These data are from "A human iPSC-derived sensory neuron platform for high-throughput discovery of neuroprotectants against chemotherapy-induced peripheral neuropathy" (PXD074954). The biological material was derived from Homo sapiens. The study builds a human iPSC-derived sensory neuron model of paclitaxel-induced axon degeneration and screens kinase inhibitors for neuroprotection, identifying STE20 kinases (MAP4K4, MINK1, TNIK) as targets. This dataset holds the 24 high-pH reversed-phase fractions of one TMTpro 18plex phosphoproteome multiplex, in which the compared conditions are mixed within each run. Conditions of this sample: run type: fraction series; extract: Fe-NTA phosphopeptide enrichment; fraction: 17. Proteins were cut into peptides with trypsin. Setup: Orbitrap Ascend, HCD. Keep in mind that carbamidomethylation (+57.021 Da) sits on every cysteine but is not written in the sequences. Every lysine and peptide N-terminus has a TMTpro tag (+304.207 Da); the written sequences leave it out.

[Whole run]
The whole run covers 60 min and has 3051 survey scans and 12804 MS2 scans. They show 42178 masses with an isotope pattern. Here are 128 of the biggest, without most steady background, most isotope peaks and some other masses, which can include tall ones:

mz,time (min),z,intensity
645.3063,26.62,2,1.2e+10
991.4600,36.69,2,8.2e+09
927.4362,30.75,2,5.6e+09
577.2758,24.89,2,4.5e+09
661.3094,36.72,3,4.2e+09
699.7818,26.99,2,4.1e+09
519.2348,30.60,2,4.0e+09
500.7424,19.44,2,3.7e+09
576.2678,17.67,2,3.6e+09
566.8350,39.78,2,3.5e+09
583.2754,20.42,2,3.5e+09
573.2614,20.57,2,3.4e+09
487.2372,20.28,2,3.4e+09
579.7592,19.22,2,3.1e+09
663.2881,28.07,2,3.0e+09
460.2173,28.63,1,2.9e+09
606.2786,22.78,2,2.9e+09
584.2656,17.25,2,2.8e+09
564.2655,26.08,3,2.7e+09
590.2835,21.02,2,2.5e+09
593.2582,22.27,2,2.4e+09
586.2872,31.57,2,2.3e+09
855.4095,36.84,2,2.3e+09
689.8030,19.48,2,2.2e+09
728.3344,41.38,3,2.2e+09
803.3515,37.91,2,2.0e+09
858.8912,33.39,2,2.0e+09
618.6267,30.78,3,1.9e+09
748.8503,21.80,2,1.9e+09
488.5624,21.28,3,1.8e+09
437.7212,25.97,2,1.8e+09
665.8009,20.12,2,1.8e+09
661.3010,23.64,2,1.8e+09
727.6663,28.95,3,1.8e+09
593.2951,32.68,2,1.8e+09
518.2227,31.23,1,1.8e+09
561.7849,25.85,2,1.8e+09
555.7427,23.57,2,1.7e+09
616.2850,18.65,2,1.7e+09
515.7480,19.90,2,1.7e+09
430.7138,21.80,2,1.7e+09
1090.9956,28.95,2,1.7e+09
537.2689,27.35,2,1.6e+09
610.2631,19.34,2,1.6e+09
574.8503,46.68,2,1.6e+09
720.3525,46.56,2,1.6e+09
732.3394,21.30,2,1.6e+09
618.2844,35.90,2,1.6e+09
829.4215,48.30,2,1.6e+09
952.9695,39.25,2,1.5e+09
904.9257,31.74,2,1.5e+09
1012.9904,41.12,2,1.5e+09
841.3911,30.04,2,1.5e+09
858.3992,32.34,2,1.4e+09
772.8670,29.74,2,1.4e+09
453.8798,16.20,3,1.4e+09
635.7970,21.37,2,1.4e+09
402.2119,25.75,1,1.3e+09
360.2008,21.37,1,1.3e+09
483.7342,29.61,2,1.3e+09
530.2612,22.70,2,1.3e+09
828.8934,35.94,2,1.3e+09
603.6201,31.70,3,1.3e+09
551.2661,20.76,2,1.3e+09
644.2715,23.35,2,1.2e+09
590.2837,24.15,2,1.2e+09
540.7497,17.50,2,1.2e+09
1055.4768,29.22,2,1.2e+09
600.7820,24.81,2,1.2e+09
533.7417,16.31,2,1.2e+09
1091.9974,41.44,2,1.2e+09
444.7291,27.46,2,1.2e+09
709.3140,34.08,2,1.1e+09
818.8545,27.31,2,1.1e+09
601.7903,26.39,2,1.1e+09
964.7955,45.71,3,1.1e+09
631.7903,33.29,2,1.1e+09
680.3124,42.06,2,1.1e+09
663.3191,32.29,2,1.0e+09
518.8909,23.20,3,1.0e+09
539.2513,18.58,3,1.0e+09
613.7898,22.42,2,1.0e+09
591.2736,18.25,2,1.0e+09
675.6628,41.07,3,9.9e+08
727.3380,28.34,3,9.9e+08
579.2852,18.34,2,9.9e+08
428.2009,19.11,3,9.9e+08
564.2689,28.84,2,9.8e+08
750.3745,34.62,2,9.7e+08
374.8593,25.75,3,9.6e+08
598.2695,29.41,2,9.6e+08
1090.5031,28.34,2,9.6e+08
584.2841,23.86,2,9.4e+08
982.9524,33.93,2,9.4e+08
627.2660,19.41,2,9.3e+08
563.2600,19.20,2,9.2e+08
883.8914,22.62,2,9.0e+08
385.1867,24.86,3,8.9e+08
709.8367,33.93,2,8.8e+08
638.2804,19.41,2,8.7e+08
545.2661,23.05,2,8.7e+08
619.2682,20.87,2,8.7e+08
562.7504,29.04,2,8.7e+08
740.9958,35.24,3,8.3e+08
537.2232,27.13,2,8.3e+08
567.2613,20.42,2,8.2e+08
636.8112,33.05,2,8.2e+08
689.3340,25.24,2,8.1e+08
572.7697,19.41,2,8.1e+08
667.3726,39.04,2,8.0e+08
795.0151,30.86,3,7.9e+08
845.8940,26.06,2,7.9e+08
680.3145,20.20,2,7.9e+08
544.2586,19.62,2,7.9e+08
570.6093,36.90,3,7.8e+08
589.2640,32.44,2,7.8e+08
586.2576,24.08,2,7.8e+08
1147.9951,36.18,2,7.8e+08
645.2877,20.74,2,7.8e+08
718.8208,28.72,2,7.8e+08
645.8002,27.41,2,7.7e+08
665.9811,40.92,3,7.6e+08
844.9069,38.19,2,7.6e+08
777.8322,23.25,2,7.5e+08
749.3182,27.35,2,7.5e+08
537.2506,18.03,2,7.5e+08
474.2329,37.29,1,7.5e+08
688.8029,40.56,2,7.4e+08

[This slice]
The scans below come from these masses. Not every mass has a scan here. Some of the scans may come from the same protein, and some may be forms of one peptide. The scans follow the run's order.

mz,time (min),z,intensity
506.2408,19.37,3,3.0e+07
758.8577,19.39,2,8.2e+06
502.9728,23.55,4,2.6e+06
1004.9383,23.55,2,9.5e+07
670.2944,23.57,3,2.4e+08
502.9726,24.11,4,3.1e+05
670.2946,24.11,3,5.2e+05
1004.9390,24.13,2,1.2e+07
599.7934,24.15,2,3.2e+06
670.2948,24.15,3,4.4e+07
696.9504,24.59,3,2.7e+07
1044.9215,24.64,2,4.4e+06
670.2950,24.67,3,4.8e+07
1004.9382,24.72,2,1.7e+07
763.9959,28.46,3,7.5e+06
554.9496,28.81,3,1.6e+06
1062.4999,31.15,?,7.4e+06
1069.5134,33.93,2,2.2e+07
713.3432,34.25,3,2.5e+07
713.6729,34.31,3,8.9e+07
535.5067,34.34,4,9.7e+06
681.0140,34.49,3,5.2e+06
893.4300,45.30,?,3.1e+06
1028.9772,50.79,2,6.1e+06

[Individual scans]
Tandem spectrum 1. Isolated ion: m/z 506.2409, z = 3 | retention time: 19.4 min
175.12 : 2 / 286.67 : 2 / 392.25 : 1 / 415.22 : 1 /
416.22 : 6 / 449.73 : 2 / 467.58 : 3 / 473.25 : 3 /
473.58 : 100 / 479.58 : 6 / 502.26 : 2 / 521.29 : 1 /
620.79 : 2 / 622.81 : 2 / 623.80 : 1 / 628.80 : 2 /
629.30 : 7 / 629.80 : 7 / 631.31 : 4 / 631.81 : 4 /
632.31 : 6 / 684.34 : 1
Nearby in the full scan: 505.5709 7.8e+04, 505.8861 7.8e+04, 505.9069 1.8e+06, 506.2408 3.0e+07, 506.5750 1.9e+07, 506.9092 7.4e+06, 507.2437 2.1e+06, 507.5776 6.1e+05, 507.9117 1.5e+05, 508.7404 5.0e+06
Assignment: SES(ph)QERPGSR (very strong)
Protein: La-related protein 1B (LARP1B, Q659C4)
Marked peaks: {"175.12": "y1", "286.67": "y5²⁺", "392.25": "b1", "415.22": "y7²⁺", "416.22": "y4", "449.73": "y8-H3PO4²⁺", "473.58": "precursor-H3PO4³⁺", "502.26": "b6-H3PO4²⁺", "521.29": "b2", "622.81": "b9-H3PO4²⁺", "684.34": "y6-NH3"}

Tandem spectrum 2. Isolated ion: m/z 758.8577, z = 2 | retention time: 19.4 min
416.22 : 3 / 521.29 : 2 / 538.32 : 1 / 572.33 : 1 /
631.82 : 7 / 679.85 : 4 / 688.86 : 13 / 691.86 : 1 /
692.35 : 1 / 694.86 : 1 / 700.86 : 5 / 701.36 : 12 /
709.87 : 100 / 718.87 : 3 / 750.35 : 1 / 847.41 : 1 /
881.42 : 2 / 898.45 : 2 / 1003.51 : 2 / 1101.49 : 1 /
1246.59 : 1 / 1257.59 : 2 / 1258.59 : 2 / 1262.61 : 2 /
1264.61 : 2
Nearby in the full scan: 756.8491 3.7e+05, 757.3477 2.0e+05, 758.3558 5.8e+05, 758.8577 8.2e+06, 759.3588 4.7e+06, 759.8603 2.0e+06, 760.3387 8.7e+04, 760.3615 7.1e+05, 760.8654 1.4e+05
Assignment: SES(ph)QERPGSR (strong)
Protein: La-related protein 1B (LARP1B, Q659C4)
Marked peaks: {"416.22": "y4", "521.29": "b2", "572.33": "y5", "709.87": "precursor-H3PO4²⁺", "750.35": "precursor-NH3²⁺", "847.41": "b5-H3PO4", "898.45": "y8-H3PO4", "1003.51": "b6-H3PO4", "1101.49": "b6"}

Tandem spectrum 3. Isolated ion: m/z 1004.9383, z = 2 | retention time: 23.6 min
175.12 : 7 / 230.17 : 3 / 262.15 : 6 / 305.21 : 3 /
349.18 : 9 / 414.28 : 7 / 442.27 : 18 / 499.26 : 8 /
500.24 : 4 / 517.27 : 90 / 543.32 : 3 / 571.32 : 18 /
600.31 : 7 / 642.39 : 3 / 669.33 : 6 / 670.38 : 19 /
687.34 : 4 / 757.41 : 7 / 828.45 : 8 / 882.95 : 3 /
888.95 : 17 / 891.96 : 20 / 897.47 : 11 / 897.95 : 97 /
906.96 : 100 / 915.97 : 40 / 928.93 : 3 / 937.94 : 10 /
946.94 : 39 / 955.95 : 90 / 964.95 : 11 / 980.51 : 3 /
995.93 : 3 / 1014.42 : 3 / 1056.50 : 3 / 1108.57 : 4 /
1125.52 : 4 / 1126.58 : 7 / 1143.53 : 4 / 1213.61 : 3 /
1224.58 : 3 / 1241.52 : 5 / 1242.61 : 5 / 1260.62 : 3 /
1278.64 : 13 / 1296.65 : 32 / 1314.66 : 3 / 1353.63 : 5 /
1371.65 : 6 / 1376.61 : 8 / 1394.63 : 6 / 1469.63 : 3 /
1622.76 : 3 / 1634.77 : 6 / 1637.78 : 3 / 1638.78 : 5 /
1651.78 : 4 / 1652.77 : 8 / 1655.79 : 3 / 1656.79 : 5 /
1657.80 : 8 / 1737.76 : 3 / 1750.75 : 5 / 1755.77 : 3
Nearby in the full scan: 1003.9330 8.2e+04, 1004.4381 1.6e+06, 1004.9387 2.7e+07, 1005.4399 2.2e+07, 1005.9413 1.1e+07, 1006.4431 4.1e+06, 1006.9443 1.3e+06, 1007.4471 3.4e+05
Assignment: HEVSAS(ph)TQST(ph)PASSR (strong)
Protein: Spectrin beta chain, non-erythrocytic 1 (SPTBN1, Q01082)
Marked peaks: {"175.12": "y1", "262.15": "y2", "305.21": "tag ion", "349.18": "y3", "414.28": "a1", "442.27": "b1", "499.26": "y5-H2O", "500.24": "y5-NH3", "517.27": "y5", "543.32": "a2", "571.32": "b2", "600.31": "y6-H3PO4", "642.39": "a3", "670.38": "b3", "687.34": "y7-H3PO4", "757.41": "b4", "828.45": "b5", "897.47": "b6-H3PO4", "955.95": "precursor-H3PO4²⁺", "995.93": "precursor-H2O²⁺", "1014.42": "y9", "1126.58": "b8-H3PO4", "1213.61": "b9-H3PO4", "1241.52": "y12-H3PO4", "1394.63": "b10-H3PO4", "1469.63": "y14-H3PO4"}

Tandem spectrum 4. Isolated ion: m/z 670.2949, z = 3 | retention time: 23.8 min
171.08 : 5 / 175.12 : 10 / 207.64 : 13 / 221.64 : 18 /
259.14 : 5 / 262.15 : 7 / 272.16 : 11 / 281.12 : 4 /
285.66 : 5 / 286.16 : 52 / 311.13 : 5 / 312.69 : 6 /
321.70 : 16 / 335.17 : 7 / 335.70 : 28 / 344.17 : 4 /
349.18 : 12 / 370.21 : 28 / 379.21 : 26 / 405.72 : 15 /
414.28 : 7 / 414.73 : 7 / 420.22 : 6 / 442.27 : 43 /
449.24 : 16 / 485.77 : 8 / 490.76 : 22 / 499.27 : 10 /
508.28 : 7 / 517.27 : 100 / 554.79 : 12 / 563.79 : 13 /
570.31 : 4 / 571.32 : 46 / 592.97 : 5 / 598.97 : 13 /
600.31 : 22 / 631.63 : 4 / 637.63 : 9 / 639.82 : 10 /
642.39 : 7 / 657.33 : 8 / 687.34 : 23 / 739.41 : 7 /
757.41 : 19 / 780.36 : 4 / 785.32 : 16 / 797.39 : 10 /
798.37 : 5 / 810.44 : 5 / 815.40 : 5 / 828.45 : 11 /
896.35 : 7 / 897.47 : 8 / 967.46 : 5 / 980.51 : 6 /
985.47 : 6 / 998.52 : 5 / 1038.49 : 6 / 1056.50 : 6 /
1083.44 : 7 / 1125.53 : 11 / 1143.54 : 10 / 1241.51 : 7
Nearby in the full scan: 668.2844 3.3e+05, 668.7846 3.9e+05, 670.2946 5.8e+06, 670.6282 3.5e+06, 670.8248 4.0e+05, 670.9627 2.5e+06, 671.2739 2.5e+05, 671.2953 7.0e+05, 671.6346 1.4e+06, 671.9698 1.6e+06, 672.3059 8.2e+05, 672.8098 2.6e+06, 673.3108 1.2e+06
Same neutral mass as scan 3, at another charge and at about the same time. Shared peaks include scan 3's b1, b2, b4, b5, y1, y2, y3 and y5.
Assignment: HEVSAS(ph)TQST(ph)PASSR (strong)
Protein: Spectrin beta chain, non-erythrocytic 1 (SPTBN1, Q01082)
Marked peaks: {"175.12": "y1", "221.64": "b1²⁺", "259.14": "y5²⁺", "262.15": "y2", "286.16": "b2²⁺", "335.70": "b3²⁺", "344.17": "y7-H3PO4²⁺", "349.18": "y3", "370.21": "b4-H2O²⁺", "379.21": "b4²⁺", "405.72": "b5-H2O²⁺", "414.28": "a1", "414.73": "b5²⁺", "420.22": "y4", "442.27": "b1", "449.24": "b6-H3PO4²⁺", "499.27": "y5-H2O", "517.27": "y5", "563.79": "b8-H3PO4²⁺", "571.32": "b2", "600.31": "y6-H3PO4", "637.63": "precursor-H3PO4³⁺", "642.39": "a3", "687.34": "y7-H3PO4", "739.41": "b4-H2O", "757.41": "b4", "785.32": "y7", "810.44": "b5-H2O", "815.40": "y8-H3PO4", "828.45": "b5", "896.35": "y8-NH3", "897.47": "b6-H3PO4", "998.52": "b7-H3PO4", "1083.44": "y10-H3PO4", "1241.51": "y12-H3PO4"}

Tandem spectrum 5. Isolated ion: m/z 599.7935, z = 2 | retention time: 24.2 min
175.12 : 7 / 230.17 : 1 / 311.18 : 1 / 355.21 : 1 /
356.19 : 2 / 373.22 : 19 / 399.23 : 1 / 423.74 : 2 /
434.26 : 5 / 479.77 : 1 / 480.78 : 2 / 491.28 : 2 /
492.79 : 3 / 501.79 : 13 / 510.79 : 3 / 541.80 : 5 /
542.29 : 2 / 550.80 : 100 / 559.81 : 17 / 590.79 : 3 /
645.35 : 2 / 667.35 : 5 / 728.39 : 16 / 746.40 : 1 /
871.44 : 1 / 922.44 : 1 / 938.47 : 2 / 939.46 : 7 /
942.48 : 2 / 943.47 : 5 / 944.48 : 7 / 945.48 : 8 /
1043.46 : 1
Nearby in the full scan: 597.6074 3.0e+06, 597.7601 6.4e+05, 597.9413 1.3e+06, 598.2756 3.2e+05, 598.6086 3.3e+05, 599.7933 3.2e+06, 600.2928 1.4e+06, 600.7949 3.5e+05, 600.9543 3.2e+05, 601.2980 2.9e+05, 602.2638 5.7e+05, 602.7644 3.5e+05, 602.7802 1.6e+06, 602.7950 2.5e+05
Assignment: EGPGT(ph)PTR (very strong)
Protein: Zinc finger and BTB domain-containing protein 16 (ZBTB16, Q05516)
Marked peaks: {"175.12": "y1", "355.21": "y3-H2O", "356.19": "y3-NH3", "373.22": "y3", "434.26": "b1", "491.28": "b2", "550.80": "precursor-H3PO4²⁺", "590.79": "precursor-H2O²⁺", "645.35": "b4", "667.35": "y7-H3PO4", "728.39": "b5-H3PO4"}

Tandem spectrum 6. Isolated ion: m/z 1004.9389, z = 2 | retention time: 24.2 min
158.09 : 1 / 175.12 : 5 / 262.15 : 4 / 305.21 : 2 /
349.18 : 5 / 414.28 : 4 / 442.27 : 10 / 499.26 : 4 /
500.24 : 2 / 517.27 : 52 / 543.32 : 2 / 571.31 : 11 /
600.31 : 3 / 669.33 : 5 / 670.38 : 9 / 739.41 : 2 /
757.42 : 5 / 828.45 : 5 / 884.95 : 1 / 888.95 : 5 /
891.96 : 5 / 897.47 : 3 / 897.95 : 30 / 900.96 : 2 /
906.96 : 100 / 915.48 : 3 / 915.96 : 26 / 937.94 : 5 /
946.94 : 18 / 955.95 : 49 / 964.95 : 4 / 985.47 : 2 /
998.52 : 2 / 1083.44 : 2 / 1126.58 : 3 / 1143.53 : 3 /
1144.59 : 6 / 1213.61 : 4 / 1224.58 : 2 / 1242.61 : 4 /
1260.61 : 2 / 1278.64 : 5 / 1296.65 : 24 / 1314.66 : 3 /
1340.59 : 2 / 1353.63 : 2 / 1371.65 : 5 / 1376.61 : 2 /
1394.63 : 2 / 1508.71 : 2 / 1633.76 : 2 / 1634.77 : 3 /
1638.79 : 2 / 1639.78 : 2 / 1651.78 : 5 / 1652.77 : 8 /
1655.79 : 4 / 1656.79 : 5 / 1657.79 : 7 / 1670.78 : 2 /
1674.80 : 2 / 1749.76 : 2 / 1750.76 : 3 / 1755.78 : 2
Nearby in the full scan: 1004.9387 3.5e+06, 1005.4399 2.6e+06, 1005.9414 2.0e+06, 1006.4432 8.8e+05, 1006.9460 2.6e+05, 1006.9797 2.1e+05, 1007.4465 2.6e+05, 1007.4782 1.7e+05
Same neutral mass as scan 4, at another charge and at about the same time. A modification may sit on another residue here, which would move the fragments between the two sites. Shared peaks include that scan's b1, b2, b4, b5, y1, y2, y3 and y5.
Assignment: HEVSASTQS(ph)T(ph)PASSR (strong); else HEVSAST(ph)QST(ph)PASSR (very weak)
These differ only in where the modification sits.
Protein: Spectrin beta chain, non-erythrocytic 1 (SPTBN1, Q01082)
Marked peaks (first sequence): {"158.09": "y1-NH3", "175.12": "y1", "262.15": "y2", "305.21": "tag ion", "349.18": "y3", "414.28": "a1", "442.27": "b1", "499.26": "y5-H2O", "500.24": "y5-NH3", "517.27": "y5", "543.32": "a2", "571.31": "b2", "600.31": "y6-H3PO4", "670.38": "b3", "739.41": "b4-H2O", "757.42": "b4", "828.45": "b5", "897.47": "b6-H2O", "915.48": "b6", "955.95": "precursor-H3PO4²⁺", "998.52": "b7-H2O", "1083.44": "y10-H3PO4", "1126.58": "b8-H2O", "1144.59": "b8", "1213.61": "b9-H3PO4", "1340.59": "y13-H3PO4", "1394.63": "b10-H3PO4"}

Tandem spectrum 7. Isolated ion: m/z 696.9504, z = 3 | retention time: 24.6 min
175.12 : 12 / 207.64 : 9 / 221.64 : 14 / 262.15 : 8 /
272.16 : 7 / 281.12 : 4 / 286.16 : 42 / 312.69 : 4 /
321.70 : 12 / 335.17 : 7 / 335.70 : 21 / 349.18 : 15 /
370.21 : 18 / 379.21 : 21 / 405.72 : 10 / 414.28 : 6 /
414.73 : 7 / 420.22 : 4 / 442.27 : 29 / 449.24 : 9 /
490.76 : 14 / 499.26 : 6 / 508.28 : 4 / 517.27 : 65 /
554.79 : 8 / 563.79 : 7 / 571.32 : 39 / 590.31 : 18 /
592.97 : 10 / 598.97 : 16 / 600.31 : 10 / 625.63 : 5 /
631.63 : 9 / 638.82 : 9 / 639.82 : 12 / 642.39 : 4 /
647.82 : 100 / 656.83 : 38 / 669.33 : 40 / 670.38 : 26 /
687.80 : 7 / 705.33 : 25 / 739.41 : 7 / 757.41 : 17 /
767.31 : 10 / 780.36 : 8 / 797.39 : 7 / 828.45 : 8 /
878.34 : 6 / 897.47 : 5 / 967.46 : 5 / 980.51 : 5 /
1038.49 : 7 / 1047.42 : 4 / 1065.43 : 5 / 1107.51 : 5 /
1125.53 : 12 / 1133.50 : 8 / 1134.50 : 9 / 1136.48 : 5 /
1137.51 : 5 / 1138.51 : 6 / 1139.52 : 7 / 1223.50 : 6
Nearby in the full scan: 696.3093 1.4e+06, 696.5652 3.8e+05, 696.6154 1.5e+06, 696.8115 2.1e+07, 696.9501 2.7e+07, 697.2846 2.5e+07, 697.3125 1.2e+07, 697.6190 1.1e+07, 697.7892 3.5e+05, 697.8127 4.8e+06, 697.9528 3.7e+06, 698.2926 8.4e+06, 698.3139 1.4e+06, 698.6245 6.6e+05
Compared with scan 6, the neutral mass is about 79.97 Da heavier. Shared peaks include scan 6's b2, b3, b4, b5, y1, y2, y3 and y5.
Assignment: HEVSAS(ph)TQS(ph)T(ph)PASSR (strong)
Protein: Spectrin beta chain, non-erythrocytic 1 (SPTBN1, Q01082)
Marked peaks: {"175.12": "y1", "221.64": "b1²⁺", "262.15": "y2", "286.16": "b2²⁺", "335.70": "b3²⁺", "349.18": "y3", "370.21": "b4-H2O²⁺", "379.21": "b4²⁺", "405.72": "b5-H2O²⁺", "414.28": "a1", "414.73": "b5²⁺", "420.22": "y4", "442.27": "b1", "449.24": "b6-H3PO4²⁺", "499.26": "y5-H2O", "517.27": "y5", "563.79": "b8-H3PO4²⁺", "571.32": "b2", "600.31": "y6-H3PO4", "642.39": "a3", "670.38": "b3", "739.41": "b4-H2O", "757.41": "b4", "767.31": "y7-H3PO4", "828.45": "b5", "897.47": "b6-H3PO4"}

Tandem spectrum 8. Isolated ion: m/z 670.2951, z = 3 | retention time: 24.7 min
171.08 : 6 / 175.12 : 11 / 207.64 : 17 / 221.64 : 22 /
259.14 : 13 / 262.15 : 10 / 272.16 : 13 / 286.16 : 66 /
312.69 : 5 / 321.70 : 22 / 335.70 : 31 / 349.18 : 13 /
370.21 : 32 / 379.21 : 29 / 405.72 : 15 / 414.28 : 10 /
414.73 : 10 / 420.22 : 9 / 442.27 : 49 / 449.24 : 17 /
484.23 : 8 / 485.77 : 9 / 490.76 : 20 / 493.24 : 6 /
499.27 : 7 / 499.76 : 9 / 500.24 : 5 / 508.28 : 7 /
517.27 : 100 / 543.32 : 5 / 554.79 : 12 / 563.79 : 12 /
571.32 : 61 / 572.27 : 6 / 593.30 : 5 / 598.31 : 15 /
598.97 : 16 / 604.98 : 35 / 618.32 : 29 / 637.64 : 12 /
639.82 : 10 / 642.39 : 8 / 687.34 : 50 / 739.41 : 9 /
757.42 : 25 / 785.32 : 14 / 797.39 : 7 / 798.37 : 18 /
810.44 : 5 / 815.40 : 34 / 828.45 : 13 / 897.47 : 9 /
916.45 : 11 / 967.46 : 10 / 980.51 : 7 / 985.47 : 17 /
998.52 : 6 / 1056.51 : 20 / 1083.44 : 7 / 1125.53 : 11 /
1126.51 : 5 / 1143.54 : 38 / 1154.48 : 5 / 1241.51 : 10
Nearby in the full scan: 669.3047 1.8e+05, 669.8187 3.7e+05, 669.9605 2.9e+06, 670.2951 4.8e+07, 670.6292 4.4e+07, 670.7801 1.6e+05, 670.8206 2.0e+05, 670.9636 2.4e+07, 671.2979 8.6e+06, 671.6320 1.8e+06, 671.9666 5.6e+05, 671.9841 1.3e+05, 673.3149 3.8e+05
Same neutral mass as scan 6, at another charge and at about the same time. A modification may sit on another residue here, which would move the fragments between the two sites. Shared peaks include that scan's b1, b2, b4, b5, y1, y2, y3 and y5.
Assignment: HEVSAS(ph)TQS(ph)TPASSR (strong); else HEVSAS(ph)TQST(ph)PASSR (very weak)
These differ only in where the modification sits.
Protein: Spectrin beta chain, non-erythrocytic 1 (SPTBN1, Q01082)
Marked peaks (first sequence): {"175.12": "y1", "221.64": "b1²⁺", "259.14": "y5²⁺", "262.15": "y2", "286.16": "b2²⁺", "335.70": "b3²⁺", "349.18": "y3", "370.21": "b4-H2O²⁺", "379.21": "b4²⁺", "405.72": "b5-H2O²⁺", "414.28": "a1", "414.73": "b5²⁺", "420.22": "y4", "442.27": "b1", "449.24": "b6-H3PO4²⁺", "499.76": "b7-H3PO4²⁺", "500.24": "y5-NH3", "517.27": "y5", "543.32": "a2", "563.79": "b8-H3PO4²⁺", "571.32": "b2", "618.32": "y6", "637.64": "precursor-H3PO4³⁺", "642.39": "a3", "687.34": "y7-H3PO4", "739.41": "b4-H2O", "757.42": "b4", "785.32": "y7", "810.44": "b5-H2O", "815.40": "y8-H3PO4", "828.45": "b5", "897.47": "b6-H3PO4", "916.45": "y9-H3PO4", "998.52": "b7-H3PO4", "1083.44": "y10-H3PO4", "1154.48": "y11-H3PO4", "1241.51": "y12-H3PO4"}

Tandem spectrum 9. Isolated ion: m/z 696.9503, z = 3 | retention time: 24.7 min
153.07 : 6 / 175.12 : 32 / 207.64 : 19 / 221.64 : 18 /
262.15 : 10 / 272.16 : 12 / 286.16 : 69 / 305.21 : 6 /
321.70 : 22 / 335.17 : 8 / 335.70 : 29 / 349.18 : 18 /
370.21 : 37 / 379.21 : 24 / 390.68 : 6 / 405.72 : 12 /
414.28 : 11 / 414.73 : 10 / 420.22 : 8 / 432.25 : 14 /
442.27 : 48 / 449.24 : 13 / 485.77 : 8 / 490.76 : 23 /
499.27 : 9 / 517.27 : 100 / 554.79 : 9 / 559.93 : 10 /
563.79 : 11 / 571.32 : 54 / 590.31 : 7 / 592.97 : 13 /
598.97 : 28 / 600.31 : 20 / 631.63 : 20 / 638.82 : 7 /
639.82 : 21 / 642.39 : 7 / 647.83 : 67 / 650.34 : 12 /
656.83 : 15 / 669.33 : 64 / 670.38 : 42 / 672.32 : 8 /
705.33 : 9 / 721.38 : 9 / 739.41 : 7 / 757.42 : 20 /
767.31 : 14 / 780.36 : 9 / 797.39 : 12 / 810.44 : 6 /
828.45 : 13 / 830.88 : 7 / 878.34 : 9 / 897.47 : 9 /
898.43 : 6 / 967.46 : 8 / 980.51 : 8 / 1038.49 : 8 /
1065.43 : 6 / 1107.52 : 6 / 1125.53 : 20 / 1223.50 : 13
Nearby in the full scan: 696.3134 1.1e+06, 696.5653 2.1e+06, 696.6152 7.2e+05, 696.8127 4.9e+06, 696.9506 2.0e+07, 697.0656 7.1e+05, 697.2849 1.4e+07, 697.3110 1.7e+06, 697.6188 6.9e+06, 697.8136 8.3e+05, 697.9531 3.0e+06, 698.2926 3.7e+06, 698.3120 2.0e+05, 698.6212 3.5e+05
The same precursor as scan 7 and at about the same time. The peaks in common include scan 7's b4²⁺, b5, b5²⁺, y1, y2, y3, y4 and y5.
Assignment: HEVSAS(ph)TQS(ph)T(ph)PASSR (strong)
Protein: Spectrin beta chain, non-erythrocytic 1 (SPTBN1, Q01082)
Marked peaks: {"175.12": "y1", "221.64": "b1²⁺", "262.15": "y2", "286.16": "b2²⁺", "305.21": "tag ion", "335.70": "b3²⁺", "349.18": "y3", "370.21": "b4-H2O²⁺", "379.21": "b4²⁺", "405.72": "b5-H2O²⁺", "414.28": "a1", "414.73": "b5²⁺", "420.22": "y4", "442.27": "b1", "449.24": "b6-H3PO4²⁺", "517.27": "y5", "563.79": "b8-H3PO4²⁺", "571.32": "b2", "600.31": "y6-H3PO4", "642.39": "a3", "670.38": "b3", "739.41": "b4-H2O", "757.42": "b4", "767.31": "y7-H3PO4", "810.44": "b5-H2O", "828.45": "b5", "897.47": "b6-H3PO4"}

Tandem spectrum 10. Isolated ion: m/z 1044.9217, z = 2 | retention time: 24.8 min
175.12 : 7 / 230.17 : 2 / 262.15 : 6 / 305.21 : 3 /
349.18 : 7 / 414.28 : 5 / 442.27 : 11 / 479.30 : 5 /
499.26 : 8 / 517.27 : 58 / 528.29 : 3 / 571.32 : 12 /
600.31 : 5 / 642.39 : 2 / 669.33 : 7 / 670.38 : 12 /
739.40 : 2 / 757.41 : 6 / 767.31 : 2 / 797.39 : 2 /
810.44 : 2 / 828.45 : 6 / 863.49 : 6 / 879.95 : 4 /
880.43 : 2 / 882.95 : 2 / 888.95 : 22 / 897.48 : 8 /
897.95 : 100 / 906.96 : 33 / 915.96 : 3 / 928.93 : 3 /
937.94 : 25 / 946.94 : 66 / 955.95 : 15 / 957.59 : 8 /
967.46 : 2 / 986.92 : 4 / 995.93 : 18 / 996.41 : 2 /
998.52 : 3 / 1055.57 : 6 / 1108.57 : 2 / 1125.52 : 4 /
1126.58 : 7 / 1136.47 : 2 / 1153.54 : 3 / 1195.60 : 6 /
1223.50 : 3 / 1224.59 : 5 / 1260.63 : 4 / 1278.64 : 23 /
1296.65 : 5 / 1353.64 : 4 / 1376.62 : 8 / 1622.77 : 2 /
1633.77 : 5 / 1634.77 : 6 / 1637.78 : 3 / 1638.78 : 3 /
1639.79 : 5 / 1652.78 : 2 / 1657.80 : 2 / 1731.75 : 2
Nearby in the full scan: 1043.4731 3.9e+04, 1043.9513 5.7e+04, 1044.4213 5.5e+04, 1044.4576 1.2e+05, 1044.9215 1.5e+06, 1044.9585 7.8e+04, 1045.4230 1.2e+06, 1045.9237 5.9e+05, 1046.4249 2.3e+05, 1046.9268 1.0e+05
The same neutral mass as scan 9, at another charge and at about the same time. Recurring here: that scan's b2, b3, b4, b5, y1, y2, y3 and y5.
Assignment: HEVSAS(ph)TQS(ph)T(ph)PASSR (very strong)
Protein: Spectrin beta chain, non-erythrocytic 1 (SPTBN1, Q01082)
Marked peaks: {"175.12": "y1", "262.15": "y2", "305.21": "tag ion", "349.18": "y3", "414.28": "a1", "442.27": "b1", "499.26": "y5-H2O", "517.27": "y5", "571.32": "b2", "600.31": "y6-H3PO4", "642.39": "a3", "670.38": "b3", "739.40": "b4-H2O", "757.41": "b4", "767.31": "y7-H3PO4", "810.44": "b5-H2O", "828.45": "b5", "897.48": "b6-H3PO4", "995.93": "precursor-H3PO4²⁺", "996.41": "y9-H3PO4", "998.52": "b7-H3PO4", "1126.58": "b8-H3PO4"}

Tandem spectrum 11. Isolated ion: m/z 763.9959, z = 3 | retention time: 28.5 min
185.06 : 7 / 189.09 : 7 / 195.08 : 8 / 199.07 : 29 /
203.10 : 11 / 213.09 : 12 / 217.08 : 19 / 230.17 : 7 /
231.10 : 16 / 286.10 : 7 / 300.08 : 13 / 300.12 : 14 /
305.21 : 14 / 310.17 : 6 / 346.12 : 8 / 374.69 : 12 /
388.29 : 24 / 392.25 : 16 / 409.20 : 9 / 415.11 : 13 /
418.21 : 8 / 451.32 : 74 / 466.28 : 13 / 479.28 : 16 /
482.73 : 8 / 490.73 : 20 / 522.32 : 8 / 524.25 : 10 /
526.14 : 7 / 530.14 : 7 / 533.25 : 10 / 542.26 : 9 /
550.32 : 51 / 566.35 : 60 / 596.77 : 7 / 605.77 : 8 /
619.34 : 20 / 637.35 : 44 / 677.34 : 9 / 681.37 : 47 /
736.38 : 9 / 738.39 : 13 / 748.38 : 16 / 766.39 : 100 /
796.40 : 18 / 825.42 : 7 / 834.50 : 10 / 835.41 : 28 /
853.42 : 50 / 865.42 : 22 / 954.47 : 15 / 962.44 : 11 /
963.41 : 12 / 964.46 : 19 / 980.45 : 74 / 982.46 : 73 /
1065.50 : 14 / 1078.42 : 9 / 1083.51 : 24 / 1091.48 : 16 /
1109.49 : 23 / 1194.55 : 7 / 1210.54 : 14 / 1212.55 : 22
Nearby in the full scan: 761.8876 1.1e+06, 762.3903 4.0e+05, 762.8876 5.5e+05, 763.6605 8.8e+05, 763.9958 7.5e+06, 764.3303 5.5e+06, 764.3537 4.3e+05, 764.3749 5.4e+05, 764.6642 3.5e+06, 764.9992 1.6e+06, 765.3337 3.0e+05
Assignment: SSASESETEDS(ph)DDDK (very strong)
Protein: Chromodomain-helicase-DNA-binding protein 2 (CHD2, O14647)
Marked peaks: {"189.09": "internal SE-CO", "199.07": "internal SE-H2O", "203.10": "internal ET-CO", "213.09": "internal ET-H2O", "217.08": "internal SE", "231.10": "internal ET", "305.21": "tag ion", "346.12": "internal ESE", "392.25": "b1", "451.32": "y1", "479.28": "b2", "490.73": "y6-H3PO4²⁺", "522.32": "a3", "550.32": "b3", "566.35": "y2", "605.77": "y8-H3PO4²⁺", "619.34": "b4-H2O", "637.35": "b4", "681.37": "y3", "738.39": "a5", "748.38": "b5-H2O", "766.39": "b5", "796.40": "y4", "825.42": "a6", "835.41": "b6-H2O", "853.42": "b6", "865.42": "y5-H3PO4", "954.47": "a7", "964.46": "b7-H2O", "980.45": "y6-H3PO4", "982.46": "b7", "1065.50": "b8-H2O", "1078.42": "y6", "1083.51": "b8", "1109.49": "y7-H3PO4", "1194.55": "b9-H2O", "1210.54": "y8-H3PO4", "1212.55": "b9"}

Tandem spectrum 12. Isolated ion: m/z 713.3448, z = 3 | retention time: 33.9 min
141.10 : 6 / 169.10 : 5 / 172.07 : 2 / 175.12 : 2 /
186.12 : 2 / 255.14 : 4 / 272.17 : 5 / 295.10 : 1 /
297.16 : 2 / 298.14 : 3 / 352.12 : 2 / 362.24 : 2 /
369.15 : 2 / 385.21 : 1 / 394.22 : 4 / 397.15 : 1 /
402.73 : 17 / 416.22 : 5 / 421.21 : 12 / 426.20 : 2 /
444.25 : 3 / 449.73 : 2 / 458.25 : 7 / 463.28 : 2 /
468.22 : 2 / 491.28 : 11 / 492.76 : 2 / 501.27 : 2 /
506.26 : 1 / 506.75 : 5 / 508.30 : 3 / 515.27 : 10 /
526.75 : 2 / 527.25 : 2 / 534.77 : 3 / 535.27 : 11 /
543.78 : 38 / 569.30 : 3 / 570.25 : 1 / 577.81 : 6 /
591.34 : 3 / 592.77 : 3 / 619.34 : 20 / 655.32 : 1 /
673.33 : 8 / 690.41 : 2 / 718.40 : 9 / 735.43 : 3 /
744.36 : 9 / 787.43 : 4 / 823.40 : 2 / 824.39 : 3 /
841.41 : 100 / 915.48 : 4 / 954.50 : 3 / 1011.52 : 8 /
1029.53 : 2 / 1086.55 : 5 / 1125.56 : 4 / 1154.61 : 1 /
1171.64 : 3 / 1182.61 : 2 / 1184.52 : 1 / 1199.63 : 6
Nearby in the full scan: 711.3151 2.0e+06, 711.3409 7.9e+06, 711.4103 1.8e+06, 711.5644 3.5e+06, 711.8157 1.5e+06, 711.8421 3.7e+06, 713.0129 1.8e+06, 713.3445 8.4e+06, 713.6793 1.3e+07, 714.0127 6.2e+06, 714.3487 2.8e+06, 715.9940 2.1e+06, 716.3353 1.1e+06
Assignment: GEQVS(ph)QNGLPAEQGSPR (very strong)
Protein: Spectrin beta chain, non-erythrocytic 1 (SPTBN1, Q01082)
Marked peaks: {"141.10": "internal PA-CO", "169.10": "internal PA", "172.07": "internal NG", "175.12": "y1", "255.14": "y2-NH3", "272.17": "y2", "298.14": "internal PAE", "362.24": "b1", "416.22": "y4", "421.21": "y8²⁺", "426.20": "internal PAEQ", "463.28": "a2", "491.28": "b2", "506.26": "y10²⁺", "527.25": "y5-NH3", "570.25": "internal PAEQGS", "591.34": "a3", "619.34": "b3", "655.32": "y6-H2O", "673.33": "y6", "690.41": "a4", "718.40": "b4", "744.36": "y7", "787.43": "b5-H3PO4", "823.40": "y8-H2O", "841.41": "y8", "915.48": "b6-H3PO4", "954.50": "y9", "1011.52": "y10", "1029.53": "b7-H3PO4", "1086.55": "b8-H3PO4", "1125.56": "y11", "1184.52": "b8", "1199.63": "b9-H3PO4"}

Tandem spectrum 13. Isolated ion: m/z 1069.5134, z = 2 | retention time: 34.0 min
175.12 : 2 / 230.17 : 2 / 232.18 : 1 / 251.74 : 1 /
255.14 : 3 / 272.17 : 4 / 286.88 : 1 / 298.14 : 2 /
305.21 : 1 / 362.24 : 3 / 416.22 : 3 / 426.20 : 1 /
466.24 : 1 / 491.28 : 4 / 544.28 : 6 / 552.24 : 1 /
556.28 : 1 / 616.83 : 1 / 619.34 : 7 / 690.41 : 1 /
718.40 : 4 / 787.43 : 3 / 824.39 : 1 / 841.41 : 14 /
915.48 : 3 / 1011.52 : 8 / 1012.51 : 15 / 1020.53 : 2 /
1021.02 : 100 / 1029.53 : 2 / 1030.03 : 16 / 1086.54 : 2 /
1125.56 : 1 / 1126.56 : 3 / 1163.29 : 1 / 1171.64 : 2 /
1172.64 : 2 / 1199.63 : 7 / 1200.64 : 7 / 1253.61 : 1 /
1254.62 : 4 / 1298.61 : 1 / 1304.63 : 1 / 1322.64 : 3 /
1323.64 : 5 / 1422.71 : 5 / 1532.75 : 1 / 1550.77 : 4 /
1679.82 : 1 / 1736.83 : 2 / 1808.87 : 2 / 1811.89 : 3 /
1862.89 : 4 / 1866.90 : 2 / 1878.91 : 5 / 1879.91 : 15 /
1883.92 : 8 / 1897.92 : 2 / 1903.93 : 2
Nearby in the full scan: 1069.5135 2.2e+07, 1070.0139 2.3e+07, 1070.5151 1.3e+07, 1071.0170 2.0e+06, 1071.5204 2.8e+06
The same neutral mass as scan 12, in a different charge state and at about the same time. The peaks in common include that scan's b3, b4, y1, y2, y4, y8, y10 and y11.
Assignment: GEQVS(ph)QNGLPAEQGSPR (very strong)
Protein: Spectrin beta chain, non-erythrocytic 1 (SPTBN1, Q01082)
Marked peaks: {"175.12": "y1", "255.14": "y2-NH3", "272.17": "y2", "298.14": "internal PAE", "305.21": "tag ion", "362.24": "b1", "416.22": "y4", "426.20": "internal PAEQ", "491.28": "b2", "544.28": "y5", "619.34": "b3", "690.41": "a4", "718.40": "b4", "787.43": "b5-H3PO4", "841.41": "y8", "915.48": "b6-H3PO4", "1011.52": "y10", "1020.53": "precursor-H3PO4²⁺", "1029.53": "b7-H3PO4", "1086.54": "b8-H3PO4", "1125.56": "y11", "1199.63": "b9-H3PO4", "1200.64": "b9-H3PO4 isotope", "1253.61": "y12", "1322.64": "y13-H3PO4", "1323.64": "y13-H3PO4 isotope"}

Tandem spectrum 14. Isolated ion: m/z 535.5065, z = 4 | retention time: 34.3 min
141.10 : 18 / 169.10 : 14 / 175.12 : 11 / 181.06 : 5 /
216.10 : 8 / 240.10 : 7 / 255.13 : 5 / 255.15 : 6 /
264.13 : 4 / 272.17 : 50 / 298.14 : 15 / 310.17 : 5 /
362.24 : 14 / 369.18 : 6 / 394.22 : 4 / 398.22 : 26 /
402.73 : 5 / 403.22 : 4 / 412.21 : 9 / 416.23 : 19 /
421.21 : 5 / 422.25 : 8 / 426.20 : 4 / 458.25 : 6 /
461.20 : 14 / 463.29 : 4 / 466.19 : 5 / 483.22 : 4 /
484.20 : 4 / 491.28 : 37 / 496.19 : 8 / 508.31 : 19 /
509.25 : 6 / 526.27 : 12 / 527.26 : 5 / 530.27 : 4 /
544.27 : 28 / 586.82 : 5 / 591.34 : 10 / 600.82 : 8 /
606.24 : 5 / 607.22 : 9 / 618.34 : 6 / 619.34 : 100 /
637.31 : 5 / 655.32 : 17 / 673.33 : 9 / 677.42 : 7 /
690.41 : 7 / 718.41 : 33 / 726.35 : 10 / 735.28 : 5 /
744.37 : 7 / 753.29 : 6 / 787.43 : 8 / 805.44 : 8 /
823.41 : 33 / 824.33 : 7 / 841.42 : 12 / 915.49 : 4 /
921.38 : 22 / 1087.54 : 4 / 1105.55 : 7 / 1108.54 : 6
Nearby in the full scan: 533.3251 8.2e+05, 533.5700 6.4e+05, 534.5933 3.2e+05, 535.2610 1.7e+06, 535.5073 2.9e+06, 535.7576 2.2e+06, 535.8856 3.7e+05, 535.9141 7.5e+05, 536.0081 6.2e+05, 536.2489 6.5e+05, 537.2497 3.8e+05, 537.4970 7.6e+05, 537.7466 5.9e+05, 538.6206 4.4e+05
Against scan 12, this peptide measures about 0.98 Da heavier. Recurring here: scan 12's b1, b2, b3, b4, y1 and y2.
Assignment: GEQVSQN(deam)GLPAEQGS(ph)PR (strong)
Protein: Spectrin beta chain, non-erythrocytic 1 (SPTBN1, Q01082)
Marked peaks: {"141.10": "internal PA-CO", "169.10": "internal PA", "175.12": "y1", "216.10": "internal SQ", "255.15": "y2-NH3", "272.17": "y2", "298.14": "internal PAE", "362.24": "b1", "398.22": "y4-H3PO4", "412.21": "y8-H3PO4²⁺", "426.20": "internal PAEQ", "461.20": "y8²⁺", "463.29": "a2", "483.22": "internal PAEQG", "491.28": "b2", "496.19": "y4", "526.27": "y5-H3PO4", "591.34": "a3", "606.24": "y5-H2O", "607.22": "y5-NH3", "619.34": "b3", "655.32": "y6-H3PO4", "690.41": "a4", "718.41": "b4", "726.35": "y7-H3PO4", "735.28": "y6-H2O", "753.29": "y6", "787.43": "b5-H2O", "805.44": "b5", "823.41": "y8-H3PO4", "824.33": "y7", "915.49": "b6-H2O", "921.38": "y8", "1087.54": "b8-H2O", "1105.55": "b8", "1108.54": "y11-H3PO4"}

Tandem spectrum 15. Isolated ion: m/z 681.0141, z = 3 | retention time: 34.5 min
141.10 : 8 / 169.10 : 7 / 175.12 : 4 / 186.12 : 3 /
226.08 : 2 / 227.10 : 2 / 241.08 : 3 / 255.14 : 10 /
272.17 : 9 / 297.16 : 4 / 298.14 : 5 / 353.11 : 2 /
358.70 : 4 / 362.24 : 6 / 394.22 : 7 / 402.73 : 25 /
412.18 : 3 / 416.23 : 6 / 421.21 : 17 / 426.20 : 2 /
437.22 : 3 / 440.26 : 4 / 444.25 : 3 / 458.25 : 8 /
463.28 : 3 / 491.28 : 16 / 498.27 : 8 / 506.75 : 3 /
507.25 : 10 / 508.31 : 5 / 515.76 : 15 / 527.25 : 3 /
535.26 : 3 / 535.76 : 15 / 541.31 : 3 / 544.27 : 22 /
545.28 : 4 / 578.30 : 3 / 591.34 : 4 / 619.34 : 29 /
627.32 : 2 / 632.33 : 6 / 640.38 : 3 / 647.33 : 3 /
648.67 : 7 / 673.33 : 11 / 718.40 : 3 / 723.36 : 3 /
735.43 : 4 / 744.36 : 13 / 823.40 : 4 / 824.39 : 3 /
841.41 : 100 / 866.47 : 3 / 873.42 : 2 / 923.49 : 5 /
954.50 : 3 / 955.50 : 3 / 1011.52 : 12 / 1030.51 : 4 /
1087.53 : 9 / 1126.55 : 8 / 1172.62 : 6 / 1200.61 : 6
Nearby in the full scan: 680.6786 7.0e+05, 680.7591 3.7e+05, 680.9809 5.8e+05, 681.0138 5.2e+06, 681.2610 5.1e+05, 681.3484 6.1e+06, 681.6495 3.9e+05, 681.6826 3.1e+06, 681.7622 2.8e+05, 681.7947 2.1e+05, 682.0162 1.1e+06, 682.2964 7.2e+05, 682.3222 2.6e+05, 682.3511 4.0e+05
Assignment: GEQVSQN(-nh3)GLPAEQGSPR (weak); else GEQVSQ(-nh3)NGLPAEQGSPR (very weak)
These differ only in where the modification sits.
Protein: Spectrin beta chain, non-erythrocytic 1 (SPTBN1, Q01082), if the peptide is right
Marked peaks (first sequence): {"141.10": "internal PA-CO", "169.10": "internal PA", "175.12": "y1", "226.08": "internal QN(-nh3)", "255.14": "y2-NH3", "272.17": "y2", "298.14": "internal PAE", "362.24": "b1", "412.18": "internal VSQN(-nh3)", "416.23": "y4", "421.21": "y8²⁺", "426.20": "internal PAEQ", "463.28": "a2", "491.28": "b2", "527.25": "y5-NH3", "591.34": "a3", "619.34": "b3", "673.33": "y6", "718.40": "b4", "744.36": "y7", "823.40": "y8-H2O", "824.39": "y8-NH3", "841.41": "y8", "954.50": "y9", "955.50": "y9 isotope", "1011.52": "y10", "1030.51": "b7", "1087.53": "b8", "1172.62": "a9", "1200.61": "b9"}

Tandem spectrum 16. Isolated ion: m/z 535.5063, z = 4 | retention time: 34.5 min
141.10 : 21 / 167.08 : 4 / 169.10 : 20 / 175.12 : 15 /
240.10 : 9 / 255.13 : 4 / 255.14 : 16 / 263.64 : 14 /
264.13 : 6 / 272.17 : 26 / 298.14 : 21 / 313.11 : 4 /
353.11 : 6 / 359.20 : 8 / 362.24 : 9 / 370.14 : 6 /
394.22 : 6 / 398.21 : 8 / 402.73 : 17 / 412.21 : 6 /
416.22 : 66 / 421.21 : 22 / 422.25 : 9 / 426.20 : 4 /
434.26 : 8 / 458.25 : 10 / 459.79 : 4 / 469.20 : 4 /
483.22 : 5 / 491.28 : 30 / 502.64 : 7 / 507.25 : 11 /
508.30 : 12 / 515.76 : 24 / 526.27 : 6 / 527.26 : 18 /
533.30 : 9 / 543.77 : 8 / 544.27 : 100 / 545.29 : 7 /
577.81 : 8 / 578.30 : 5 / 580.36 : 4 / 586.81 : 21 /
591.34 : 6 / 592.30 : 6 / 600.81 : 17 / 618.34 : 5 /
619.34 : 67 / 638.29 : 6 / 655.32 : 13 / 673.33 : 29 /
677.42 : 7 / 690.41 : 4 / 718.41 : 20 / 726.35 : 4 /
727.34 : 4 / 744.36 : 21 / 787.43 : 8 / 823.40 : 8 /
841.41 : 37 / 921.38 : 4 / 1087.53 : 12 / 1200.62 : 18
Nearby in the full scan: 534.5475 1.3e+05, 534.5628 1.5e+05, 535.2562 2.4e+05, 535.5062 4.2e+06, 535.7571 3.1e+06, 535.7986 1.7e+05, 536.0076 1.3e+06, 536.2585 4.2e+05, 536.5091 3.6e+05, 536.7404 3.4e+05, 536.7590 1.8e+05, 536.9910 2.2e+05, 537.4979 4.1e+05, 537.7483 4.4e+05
The same precursor as scan 14 and at about the same time. A modification may sit on another residue here, which would move the fragments between the two sites. Shared peaks include scan 14's b1, b2, b3, b4, y1 and y2.
Assignment: GEQVS(ph)QN(deam)GLPAEQGSPR (strong)
Protein: Spectrin beta chain, non-erythrocytic 1 (SPTBN1, Q01082)
Marked peaks: {"141.10": "internal PA-CO", "169.10": "internal PA", "175.12": "y1", "255.14": "y2-NH3", "263.64": "y5-H2O²⁺", "264.13": "y5-NH3²⁺", "272.17": "y2", "298.14": "internal PAE", "359.20": "y3", "362.24": "b1", "398.21": "y4-H2O", "412.21": "y8-H2O²⁺", "416.22": "y4", "421.21": "y8²⁺", "426.20": "internal PAEQ", "483.22": "internal PAEQG", "491.28": "b2", "526.27": "y5-H2O", "527.26": "y5-NH3", "591.34": "a3", "619.34": "b3", "655.32": "y6-H2O", "673.33": "y6", "690.41": "a4", "718.41": "b4", "726.35": "y7-H2O", "727.34": "y7-NH3", "744.36": "y7", "787.43": "b5-H3PO4", "823.40": "y8-H2O", "841.41": "y8", "1087.53": "b8-H3PO4", "1200.62": "b9-H3PO4"}

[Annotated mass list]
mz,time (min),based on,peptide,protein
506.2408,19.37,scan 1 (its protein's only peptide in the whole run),SES(ph)QERPGSR,LARP1B (rests on one peptide)
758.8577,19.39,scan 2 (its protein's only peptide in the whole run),SES(ph)QERPGSR,LARP1B (rests on one peptide)
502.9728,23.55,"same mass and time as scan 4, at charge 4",HEVSAS(ph)TQST(ph)PASSR,SPTBN1
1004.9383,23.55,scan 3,HEVSAS(ph)TQST(ph)PASSR,SPTBN1
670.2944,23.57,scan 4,HEVSAS(ph)TQST(ph)PASSR,SPTBN1
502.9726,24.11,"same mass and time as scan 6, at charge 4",HEVSASTQS(ph)T(ph)PASSR (site uncertain),SPTBN1
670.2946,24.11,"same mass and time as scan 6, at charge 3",HEVSASTQS(ph)T(ph)PASSR (site uncertain),SPTBN1
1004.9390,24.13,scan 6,HEVSASTQS(ph)T(ph)PASSR (site uncertain),SPTBN1
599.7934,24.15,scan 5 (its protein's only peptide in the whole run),EGPGT(ph)PTR,ZBTB16 (rests on one peptide)
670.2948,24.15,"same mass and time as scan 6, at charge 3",HEVSASTQS(ph)T(ph)PASSR (site uncertain),SPTBN1
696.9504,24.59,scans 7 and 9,HEVSAS(ph)TQS(ph)T(ph)PASSR,SPTBN1
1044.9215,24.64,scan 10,HEVSAS(ph)TQS(ph)T(ph)PASSR,SPTBN1
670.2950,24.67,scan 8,HEVSAS(ph)TQS(ph)TPASSR (site uncertain),SPTBN1
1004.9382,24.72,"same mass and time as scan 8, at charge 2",HEVSAS(ph)TQS(ph)TPASSR (site uncertain),SPTBN1
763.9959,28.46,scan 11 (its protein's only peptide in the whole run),SSASESETEDS(ph)DDDK,CHD2 (rests on one peptide)
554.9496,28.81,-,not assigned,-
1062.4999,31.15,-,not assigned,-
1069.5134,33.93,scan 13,GEQVS(ph)QNGLPAEQGSPR,SPTBN1
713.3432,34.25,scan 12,GEQVS(ph)QNGLPAEQGSPR,SPTBN1
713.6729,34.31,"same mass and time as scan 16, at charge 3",GEQVS(ph)QN(deam)GLPAEQGSPR,SPTBN1
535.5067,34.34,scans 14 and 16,GEQVSQN(deam)GLPAEQGS(ph)PR,SPTBN1
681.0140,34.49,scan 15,GEQVSQN(-nh3)GLPAEQGSPR (only a guess),"SPTBN1, if the peptide is right"
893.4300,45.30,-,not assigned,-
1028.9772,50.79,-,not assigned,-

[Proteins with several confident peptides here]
- Scans 3, 4, 6, 7, 8, 9, 10, 12, 13, 14 and 16: 2 peptides of Spectrin beta chain, non-erythrocytic 1 (SPTBN1, Q01082). These scans cover residues 2124-2140 and 2311-2325 of its 2364 residues. Scan 15 may belong here too.